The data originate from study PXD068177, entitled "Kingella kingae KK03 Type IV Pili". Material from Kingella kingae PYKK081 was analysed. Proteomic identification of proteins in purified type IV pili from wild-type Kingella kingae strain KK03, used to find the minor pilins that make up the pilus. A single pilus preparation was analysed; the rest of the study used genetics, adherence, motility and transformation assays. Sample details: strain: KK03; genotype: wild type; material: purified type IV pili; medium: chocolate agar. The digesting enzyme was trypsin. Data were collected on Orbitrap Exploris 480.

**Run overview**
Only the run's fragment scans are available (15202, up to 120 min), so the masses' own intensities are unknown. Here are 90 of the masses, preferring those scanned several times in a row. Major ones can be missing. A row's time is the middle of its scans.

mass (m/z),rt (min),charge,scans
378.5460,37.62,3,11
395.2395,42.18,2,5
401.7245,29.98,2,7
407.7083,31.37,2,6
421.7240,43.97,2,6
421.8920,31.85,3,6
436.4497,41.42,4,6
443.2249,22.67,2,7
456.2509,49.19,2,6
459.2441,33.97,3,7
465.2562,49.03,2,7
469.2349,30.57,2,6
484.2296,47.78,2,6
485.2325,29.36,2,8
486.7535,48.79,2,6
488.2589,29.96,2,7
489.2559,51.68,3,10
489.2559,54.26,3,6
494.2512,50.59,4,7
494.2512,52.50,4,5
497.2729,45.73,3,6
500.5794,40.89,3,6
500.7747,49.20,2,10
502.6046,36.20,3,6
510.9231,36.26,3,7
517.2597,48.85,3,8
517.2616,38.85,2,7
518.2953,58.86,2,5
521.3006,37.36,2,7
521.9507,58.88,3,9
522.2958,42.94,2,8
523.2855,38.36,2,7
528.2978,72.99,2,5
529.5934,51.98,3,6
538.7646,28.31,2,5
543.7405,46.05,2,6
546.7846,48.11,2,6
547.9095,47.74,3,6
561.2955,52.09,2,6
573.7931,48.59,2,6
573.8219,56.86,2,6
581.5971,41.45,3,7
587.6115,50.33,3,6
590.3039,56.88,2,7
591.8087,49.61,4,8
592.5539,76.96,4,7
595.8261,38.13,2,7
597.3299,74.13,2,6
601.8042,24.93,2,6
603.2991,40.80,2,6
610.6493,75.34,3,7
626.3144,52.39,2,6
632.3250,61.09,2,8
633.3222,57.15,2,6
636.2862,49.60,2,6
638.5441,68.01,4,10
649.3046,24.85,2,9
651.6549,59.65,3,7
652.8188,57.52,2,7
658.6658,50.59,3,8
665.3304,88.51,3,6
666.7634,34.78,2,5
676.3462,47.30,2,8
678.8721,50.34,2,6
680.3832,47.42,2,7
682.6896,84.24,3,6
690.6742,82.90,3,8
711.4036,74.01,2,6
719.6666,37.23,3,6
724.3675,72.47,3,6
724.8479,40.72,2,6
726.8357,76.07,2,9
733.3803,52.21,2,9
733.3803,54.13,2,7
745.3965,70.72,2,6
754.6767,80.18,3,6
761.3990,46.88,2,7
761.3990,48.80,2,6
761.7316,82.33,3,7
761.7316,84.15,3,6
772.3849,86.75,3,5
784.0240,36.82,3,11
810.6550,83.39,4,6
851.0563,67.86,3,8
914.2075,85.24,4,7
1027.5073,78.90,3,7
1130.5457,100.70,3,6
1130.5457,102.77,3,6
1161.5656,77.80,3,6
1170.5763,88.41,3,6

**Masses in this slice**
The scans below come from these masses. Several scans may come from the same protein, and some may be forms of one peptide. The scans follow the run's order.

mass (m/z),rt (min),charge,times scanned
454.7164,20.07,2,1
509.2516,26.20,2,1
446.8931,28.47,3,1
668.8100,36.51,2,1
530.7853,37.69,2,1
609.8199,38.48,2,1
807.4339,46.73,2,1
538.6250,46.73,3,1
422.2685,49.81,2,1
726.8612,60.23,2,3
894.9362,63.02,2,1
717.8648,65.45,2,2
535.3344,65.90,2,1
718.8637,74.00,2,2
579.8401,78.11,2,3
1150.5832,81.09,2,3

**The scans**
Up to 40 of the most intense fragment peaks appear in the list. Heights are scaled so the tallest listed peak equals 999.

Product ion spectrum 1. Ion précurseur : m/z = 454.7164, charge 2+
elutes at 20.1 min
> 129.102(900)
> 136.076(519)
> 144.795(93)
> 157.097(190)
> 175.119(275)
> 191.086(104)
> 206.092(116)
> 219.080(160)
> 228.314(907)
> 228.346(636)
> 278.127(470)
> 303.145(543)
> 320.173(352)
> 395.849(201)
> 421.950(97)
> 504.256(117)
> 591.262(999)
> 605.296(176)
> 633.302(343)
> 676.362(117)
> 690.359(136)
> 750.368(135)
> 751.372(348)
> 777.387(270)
Ion assignments: 175.12 (y1), 777.39 (y8), 219.08 (b2), 690.36 (y7), 504.26 (y5), 191.09 (a2)
Putative peptide: MSVSGQGSR
Reliability: 0.90

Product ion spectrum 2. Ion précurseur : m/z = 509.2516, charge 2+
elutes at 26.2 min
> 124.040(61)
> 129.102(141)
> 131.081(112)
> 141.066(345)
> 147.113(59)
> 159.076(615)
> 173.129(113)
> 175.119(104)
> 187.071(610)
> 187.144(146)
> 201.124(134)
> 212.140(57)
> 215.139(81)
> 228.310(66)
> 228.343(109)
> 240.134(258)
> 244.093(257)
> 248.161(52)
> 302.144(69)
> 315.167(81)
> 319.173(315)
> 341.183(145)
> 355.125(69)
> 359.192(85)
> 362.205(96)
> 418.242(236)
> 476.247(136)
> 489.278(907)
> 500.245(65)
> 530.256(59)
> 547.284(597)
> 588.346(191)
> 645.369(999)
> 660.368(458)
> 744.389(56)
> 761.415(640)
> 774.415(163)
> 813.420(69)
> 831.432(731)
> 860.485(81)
Ion assignments: 645.37 (y7), 489.28 (y5), 831.43 (y9), 159.08 (a2), 187.07 (b2), 319.17 (y3), 244.09 (b3), 418.24 (y4), 588.35 (y6), 774.42 (y8), 175.12 (y1), 315.17 (AVGS internal), 813.42 (y9-H2O), 355.13 (b4-H2O), 302.14 (y3-NH3), 500.25 (prec-H2O 2+)
Putative peptide: GEGEGVAVGSR
Reliability: 0.99

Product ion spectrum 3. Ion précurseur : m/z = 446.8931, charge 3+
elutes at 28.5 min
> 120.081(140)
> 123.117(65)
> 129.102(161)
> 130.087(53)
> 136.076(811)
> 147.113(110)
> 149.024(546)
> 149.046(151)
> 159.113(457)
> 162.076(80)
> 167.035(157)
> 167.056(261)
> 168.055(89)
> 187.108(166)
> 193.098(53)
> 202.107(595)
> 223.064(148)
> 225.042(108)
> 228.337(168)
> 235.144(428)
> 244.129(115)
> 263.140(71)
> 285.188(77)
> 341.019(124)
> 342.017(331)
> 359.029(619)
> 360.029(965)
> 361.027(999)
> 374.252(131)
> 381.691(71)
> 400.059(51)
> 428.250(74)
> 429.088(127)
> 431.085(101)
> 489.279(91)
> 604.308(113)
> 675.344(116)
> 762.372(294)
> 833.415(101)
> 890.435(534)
Ion assignments: 136.08 (imm(Y)), 890.44 (y9), 235.14 (a2), 762.37 (y7), 129.10 (y1-H2O), 374.25 (y3), 675.34 (y6), 244.13 (SVG internal), 604.31 (y5), 147.11 (y1), 833.42 (y8), 489.28 (y4), 381.69 (y7 2+), 263.14 (b2), 130.09 (y1-NH3)
Putative peptide: YVSVGASADDARK
Reliability: 0.99

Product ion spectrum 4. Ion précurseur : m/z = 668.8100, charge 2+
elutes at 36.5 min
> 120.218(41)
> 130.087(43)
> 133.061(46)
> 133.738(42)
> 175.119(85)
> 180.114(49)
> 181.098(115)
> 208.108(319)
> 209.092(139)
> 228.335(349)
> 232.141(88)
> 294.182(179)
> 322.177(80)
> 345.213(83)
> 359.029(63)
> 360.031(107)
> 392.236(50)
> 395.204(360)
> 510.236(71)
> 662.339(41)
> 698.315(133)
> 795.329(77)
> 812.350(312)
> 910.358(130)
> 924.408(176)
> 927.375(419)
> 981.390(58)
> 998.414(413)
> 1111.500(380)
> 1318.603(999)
Ion assignments: 927.38 (y8), 998.41 (y9), 1111.50 (y10), 395.20 (y3), 208.11 (b2-H2O), 812.35 (y7), 924.41 (b9-H2O), 209.09 (b2-NH3), 698.32 (y6), 910.36 (y8-NH3), 232.14 (y2), 175.12 (y1), 322.18 (b3-NH3), 795.33 (y7-NH3), 510.24 (y4), 981.39 (y9-NH3), 392.24 (b4-H2O)
Putative peptide: QPIADNSTDYGR
Reliability: 0.99

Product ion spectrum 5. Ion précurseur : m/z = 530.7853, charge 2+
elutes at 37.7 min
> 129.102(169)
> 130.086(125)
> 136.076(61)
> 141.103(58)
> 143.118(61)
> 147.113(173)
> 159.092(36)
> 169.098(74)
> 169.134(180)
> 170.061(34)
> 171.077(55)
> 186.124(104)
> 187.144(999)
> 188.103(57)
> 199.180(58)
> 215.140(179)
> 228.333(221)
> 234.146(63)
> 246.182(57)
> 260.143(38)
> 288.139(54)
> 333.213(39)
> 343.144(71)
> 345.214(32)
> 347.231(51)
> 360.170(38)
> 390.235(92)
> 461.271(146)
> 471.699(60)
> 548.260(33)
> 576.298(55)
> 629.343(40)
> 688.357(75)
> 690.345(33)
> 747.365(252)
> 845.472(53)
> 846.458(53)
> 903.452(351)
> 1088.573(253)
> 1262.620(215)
Ion assignments: 147.11 (y1), 129.10 (y1-H2O), 130.09 (y1-NH3), 234.15 (y2), 188.10 (a2), 845.47 (y8), 347.23 (y3)
Putative peptide: NTDGNIVISK
Reliability: 0.80

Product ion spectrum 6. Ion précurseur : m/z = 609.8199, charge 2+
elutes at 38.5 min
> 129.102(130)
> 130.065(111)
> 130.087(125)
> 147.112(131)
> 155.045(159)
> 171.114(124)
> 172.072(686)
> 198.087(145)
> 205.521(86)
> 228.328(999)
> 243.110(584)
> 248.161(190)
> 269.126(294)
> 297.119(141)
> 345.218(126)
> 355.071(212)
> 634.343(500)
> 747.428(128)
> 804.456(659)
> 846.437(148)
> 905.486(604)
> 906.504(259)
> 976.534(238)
Ion assignments: 172.07 (b2), 804.46 (y8), 243.11 (b3), 634.34 (y6), 976.53 (y10), 248.16 (y2), 155.05 (b2-NH3), 297.12 (b4-NH3), 147.11 (y1), 129.10 (y1-H2O), 747.43 (y7), 130.09 (y1-NH3), 171.11 (GI internal)
Putative peptide: GNAATGIGTEVTK
Reliability: 0.99

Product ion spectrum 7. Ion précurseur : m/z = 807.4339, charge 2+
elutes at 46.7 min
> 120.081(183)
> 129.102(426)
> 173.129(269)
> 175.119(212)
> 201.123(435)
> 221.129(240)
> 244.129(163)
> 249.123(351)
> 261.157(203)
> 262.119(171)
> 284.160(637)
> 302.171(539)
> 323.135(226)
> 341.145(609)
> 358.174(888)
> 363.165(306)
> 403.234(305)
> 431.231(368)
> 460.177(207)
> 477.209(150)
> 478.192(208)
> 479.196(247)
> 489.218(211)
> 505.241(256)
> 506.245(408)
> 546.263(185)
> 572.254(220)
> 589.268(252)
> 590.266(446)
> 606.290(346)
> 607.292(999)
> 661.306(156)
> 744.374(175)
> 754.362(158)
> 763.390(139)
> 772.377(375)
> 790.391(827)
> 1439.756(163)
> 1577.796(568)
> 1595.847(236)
Ion assignments: 772.38 (y7-NH3), 403.23 (y3), 175.12 (y1), 1439.76 (b13)
Putative peptide: LREQLANTGVEVER
Reliability: 0.60

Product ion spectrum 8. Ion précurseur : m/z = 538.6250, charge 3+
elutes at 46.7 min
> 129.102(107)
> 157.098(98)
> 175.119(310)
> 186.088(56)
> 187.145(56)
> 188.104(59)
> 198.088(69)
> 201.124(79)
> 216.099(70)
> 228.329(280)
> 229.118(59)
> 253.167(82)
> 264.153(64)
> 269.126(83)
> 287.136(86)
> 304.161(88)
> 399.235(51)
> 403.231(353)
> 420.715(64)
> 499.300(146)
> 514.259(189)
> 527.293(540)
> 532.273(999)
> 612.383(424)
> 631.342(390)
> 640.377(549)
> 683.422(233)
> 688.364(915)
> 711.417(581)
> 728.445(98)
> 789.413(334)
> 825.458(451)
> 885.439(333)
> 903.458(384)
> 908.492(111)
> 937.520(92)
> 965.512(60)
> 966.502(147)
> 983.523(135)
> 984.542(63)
Ion assignments: 532.27 (y4), 688.36 (y6), 711.42 (b6), 640.38 (b5), 527.29 (b4), 825.46 (b7), 612.38 (a5), 631.34 (y5), 903.46 (y8), 403.23 (y3), 789.41 (y7), 885.44 (y8-H2O), 175.12 (y1), 683.42 (a6), 514.26 (y4-H2O), 966.50 (b9-NH3), 499.30 (a4), 983.52 (b9), 908.49 (b8-H2O), 129.10 (GV-CO internal), 157.10 (GV internal), 304.16 (y2), 287.14 (y2-NH3), 253.17 (b2-NH3), 201.12 (VE-CO internal), 216.10 (NT internal), 198.09 (NT-H2O internal), 264.15 (b4 2+), 965.51 (b9-H2O), 188.10 (NT-CO internal), 229.12 (VE internal), 186.09 (AN internal), 399.24 (b3)
Putative peptide: LREQLANTGVEVER
Reliability: 0.99

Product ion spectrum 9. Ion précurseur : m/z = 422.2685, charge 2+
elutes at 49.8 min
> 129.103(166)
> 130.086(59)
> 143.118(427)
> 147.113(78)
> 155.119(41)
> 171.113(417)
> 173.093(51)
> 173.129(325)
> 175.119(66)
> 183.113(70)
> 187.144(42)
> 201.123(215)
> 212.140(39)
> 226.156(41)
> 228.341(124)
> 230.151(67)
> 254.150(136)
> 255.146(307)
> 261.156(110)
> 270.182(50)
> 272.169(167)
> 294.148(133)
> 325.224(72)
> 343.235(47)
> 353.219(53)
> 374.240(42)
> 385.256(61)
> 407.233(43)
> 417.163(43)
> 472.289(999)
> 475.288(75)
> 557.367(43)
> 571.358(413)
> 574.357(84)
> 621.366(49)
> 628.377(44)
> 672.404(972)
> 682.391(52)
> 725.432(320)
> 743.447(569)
Ion assignments: 129.10 (a2), 261.16 (y2), 574.36 (y5), 147.11 (y1), 475.29 (y4), 130.09 (y1-NH3), 270.18 (b3), 374.24 (y3)
Putative peptide: VGLVTINK
Reliability: 0.85

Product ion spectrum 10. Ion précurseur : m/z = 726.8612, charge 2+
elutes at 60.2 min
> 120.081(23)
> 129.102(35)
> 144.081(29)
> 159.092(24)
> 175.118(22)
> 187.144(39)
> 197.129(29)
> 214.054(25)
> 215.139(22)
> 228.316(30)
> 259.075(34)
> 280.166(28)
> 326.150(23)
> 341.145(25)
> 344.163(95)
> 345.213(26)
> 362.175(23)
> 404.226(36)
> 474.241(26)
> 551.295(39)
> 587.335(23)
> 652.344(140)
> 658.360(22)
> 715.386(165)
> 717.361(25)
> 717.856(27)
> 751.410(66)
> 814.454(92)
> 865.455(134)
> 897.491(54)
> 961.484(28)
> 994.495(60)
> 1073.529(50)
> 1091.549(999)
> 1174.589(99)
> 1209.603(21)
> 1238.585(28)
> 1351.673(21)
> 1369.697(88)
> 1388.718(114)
Ion assignments: 1091.55 (y10), 652.34 (y6), 865.46 (y8), 1174.59 (y11-CH4SO), 344.16 (b3-H2O), 751.41 (y7), 994.50 (y9), 1073.53 (y10-H2O), 551.30 (y5), 187.14 (a2), 404.23 (y4), 197.13 (b2-H2O), 1238.59 (y11), 717.86 (prec-H2O 2+), 341.15 (PEN internal), 120.08 (imm(F)), 362.18 (b3), 175.12 (y1), 215.14 (b2)
Putative peptide: LTM(ox)PENVTFATGR
Reliability: 0.99

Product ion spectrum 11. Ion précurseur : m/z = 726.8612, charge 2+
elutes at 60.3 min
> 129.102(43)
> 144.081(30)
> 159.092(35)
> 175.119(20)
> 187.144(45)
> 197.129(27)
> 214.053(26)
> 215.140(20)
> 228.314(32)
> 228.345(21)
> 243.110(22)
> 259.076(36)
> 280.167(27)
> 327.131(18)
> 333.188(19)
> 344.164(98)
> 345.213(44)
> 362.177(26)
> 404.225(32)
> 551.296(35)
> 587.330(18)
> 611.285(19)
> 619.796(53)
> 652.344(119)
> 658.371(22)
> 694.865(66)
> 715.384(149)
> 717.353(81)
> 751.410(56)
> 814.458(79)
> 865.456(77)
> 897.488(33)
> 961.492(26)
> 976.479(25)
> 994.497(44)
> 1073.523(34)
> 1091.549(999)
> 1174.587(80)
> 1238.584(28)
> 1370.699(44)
The same precursor as scan 10 and at about the same time. Recurring here: scan 10's y4, y5, y6, y7, y8, y9, y10 and y11.
Ion assignments: 1091.55 (y10), 652.34 (y6), 344.16 (b3-H2O), 1174.59 (y11-CH4SO), 865.46 (y8), 694.87 (prec-CH4SO 2+), 751.41 (y7), 619.80 (y11 2+), 187.14 (a2), 994.50 (y9), 551.30 (y5), 404.23 (y4), 1238.58 (y11), 197.13 (b2-H2O), 362.18 (b3), 976.48 (y9-H2O), 175.12 (y1), 215.14 (b2), 611.29 (y11-NH3 2+), 333.19 (y3)
Putative peptide: LTM(ox)PENVTFATGR
Reliability: 0.99

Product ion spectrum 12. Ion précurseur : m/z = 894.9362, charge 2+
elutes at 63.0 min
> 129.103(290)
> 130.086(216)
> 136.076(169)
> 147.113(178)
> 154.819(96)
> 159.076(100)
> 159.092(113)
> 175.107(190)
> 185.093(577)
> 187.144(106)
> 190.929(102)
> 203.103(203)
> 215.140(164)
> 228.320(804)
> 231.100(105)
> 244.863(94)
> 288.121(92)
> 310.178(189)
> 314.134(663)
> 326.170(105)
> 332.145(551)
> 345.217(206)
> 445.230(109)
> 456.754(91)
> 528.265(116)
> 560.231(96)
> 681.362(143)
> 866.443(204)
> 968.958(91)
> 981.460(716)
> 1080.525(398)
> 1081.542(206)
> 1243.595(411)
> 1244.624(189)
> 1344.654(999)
Ion assignments: 1344.65 (y12), 981.46 (y9), 314.13 (b3-H2O), 185.09 (b2-H2O), 332.15 (b3), 1243.60 (y11), 1080.53 (y10), 129.10 (y1-H2O), 130.09 (y1-NH3), 866.44 (y8), 203.10 (b2), 175.11 (a2), 310.18 (y2), 147.11 (y1), 136.08 (imm(Y)), 215.14 (IT internal), 681.36 (y6), 528.27 (b5-H2O), 445.23 (b4), 187.14 (IT-CO internal), 231.10 (TE internal)
Putative peptide: TTEITYVDNAGNTVYK
Reliability: 0.99

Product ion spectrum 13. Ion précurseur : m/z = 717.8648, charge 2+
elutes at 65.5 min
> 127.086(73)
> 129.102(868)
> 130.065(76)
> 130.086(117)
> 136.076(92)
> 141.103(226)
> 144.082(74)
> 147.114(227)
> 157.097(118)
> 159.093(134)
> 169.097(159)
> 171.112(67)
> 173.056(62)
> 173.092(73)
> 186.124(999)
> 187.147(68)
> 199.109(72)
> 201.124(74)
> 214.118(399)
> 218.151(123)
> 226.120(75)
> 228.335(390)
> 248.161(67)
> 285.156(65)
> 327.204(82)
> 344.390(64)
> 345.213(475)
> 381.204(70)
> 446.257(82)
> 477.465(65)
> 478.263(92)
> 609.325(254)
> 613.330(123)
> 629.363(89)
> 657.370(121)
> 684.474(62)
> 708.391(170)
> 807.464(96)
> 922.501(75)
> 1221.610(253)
Ion assignments: 186.12 (a2), 129.10 (y1-H2O), 214.12 (b2), 609.33 (y5), 1221.61 (y11), 147.11 (y1), 708.39 (y6), 218.15 (y2), 130.09 (y1-NH3), 807.46 (y7), 136.08 (imm(Y)), 446.26 (y4), 922.50 (y8), 201.12 (y2-NH3), 171.11 (VA internal), 285.16 (b3)
Putative peptide: NVANNDVVYDLAK
Reliability: 0.99

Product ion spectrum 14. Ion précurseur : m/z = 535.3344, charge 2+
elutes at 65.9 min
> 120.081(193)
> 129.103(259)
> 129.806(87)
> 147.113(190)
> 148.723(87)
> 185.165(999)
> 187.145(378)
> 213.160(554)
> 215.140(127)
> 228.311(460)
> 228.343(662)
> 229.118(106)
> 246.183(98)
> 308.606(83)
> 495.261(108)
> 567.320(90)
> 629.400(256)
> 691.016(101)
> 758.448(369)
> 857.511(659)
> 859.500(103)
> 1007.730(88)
Ion assignments: 185.17 (a2), 857.51 (y8), 213.16 (b2), 758.45 (y7), 129.10 (y1-H2O), 629.40 (y6), 147.11 (y1), 229.12 (VE internal), 246.18 (y2)
Putative peptide: VIVEGINVVK
Reliability: 0.99

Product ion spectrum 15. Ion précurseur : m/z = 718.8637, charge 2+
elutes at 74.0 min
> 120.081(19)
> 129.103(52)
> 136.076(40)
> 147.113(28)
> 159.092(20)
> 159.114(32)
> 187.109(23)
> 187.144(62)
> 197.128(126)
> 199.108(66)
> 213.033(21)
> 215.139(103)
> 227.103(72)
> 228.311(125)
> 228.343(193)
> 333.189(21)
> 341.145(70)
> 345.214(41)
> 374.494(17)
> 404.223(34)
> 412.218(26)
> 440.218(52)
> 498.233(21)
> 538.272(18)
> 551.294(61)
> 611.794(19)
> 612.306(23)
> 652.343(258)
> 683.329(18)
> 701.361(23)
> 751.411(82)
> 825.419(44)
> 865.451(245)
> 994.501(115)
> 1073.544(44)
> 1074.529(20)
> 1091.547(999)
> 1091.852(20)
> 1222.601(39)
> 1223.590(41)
Relative to scan 10, the neutral mass is about 16.00 Da lighter. Shared peaks include scan 10's b2, y4, y5, y6, y7, y8, y9 and y10. Shifted by that mass: that scan's y11 to 1222.60.
Ion assignments: 1091.55 (y10), 652.34 (y6), 865.45 (y8), 197.13 (b2-H2O), 994.50 (y9), 215.14 (b2), 751.41 (y7), 227.10 (PE internal), 341.15 (PEN internal), 199.11 (PE-CO internal), 187.14 (a2), 551.29 (y5), 440.22 (PENV internal), 1073.54 (y10-H2O), 1222.60 (y11), 404.22 (y4), 333.19 (y3), 1074.53 (y10-NH3), 120.08 (imm(F)), 611.79 (y11 2+)
Putative peptide: LTMPENVTFATGR
Reliability: 0.99

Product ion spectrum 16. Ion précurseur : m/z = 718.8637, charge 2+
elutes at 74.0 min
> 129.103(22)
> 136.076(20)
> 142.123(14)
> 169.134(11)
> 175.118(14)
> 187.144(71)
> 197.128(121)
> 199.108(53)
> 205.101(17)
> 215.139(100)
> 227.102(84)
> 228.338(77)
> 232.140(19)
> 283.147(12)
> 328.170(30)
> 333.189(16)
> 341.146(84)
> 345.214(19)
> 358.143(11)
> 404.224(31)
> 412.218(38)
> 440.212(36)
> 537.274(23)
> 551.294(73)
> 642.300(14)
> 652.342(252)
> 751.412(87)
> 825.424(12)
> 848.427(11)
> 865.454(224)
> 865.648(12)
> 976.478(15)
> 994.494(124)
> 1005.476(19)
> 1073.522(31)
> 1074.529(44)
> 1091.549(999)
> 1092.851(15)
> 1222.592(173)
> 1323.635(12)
Same precursor as scan 15 and at about the same time. Shared peaks include that scan's y4, y5, y6, y7, y8, y9, y10 and y11.
Ion assignments: 1091.55 (y10), 652.34 (y6), 865.45 (y8), 1222.59 (y11), 994.49 (y9), 197.13 (b2-H2O), 215.14 (b2), 751.41 (y7), 227.10 (PE internal), 341.15 (PEN internal), 551.29 (y5), 187.14 (a2), 199.11 (PE-CO internal), 1074.53 (y10-NH3), 440.21 (PENV internal), 404.22 (y4), 328.17 (b3-H2O), 537.27 (y10-H2O 2+), 232.14 (y2), 333.19 (y3), 976.48 (y9-H2O), 175.12 (y1), 1323.64 (y12), 358.14 (MPE internal), 848.43 (y8-NH3)
Putative peptide: LTMPENVTFATGR
Reliability: 0.99

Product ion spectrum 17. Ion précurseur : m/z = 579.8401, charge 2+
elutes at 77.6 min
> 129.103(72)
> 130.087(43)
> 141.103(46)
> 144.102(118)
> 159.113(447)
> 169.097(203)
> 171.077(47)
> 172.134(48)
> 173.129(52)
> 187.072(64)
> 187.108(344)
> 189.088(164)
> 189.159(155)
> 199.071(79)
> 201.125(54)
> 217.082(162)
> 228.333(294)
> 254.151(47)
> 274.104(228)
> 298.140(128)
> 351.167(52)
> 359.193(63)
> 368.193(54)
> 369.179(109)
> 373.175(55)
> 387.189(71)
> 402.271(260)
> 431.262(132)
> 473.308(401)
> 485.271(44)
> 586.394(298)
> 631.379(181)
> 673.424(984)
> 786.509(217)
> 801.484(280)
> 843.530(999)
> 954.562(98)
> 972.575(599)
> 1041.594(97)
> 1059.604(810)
Ion assignments: nothing assigned
Putative peptide: unidentified

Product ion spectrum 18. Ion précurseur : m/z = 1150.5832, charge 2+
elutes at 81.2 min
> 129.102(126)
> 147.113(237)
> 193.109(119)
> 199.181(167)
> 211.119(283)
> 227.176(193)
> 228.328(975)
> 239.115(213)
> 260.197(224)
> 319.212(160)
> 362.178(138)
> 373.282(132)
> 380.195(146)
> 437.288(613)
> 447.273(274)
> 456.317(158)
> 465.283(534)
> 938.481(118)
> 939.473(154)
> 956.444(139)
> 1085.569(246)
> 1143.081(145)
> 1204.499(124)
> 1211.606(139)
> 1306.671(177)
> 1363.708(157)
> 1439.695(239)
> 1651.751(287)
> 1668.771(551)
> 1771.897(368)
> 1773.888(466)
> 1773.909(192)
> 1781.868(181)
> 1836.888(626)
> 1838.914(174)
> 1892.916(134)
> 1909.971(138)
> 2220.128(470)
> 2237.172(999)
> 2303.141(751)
Ion assignments: nothing assigned
Putative peptide: none found

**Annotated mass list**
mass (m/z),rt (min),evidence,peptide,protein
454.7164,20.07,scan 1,MSVSGQGSR,yiaD
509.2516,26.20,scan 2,GEGEGVAVGSR,knh
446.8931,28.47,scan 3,YVSVGASADDARK,knh
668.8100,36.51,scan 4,QPIADNSTDYGR,yiaD
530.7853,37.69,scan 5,NTDGNIVISK (uncertain),"knh, if the peptide is right"
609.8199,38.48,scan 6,GNAATGIGTEVTK,knh
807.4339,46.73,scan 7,LREQLANTGVEVER (uncertain),"yiaD, if the peptide is right"
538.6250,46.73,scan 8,LREQLANTGVEVER,yiaD
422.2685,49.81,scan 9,VGLVTINK,knh
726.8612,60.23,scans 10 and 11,LTM(ox)PENVTFATGR,yiaD
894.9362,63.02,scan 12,TTEITYVDNAGNTVYK,knh
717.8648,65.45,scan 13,NVANNDVVYDLAK,knh
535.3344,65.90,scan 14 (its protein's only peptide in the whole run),VIVEGINVVK,rplX (rests on one peptide)
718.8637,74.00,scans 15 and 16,LTMPENVTFATGR,yiaD
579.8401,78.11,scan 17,unknown,-
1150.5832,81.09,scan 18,unknown,-

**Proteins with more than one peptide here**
- Scans 1, 4, 8, 10, 11, 15 and 16: 4 peptides of Inner membrane lipoprotein YiaD (yiaD, A0AAX2J0V4). These scans cover residues 83-96, 103-115 and 181-201 of its 220 residues. Scan 7 may belong here too.
- Scans 2, 3, 6, 9, 12 and 13: 6 peptides of Knh (knh, K7QVS8). These scans cover residues 73-83, 479-491, 629-636, 752-767, 1182-1194 and 1395-1407 of its 1783 residues. Scan 5 may belong here too.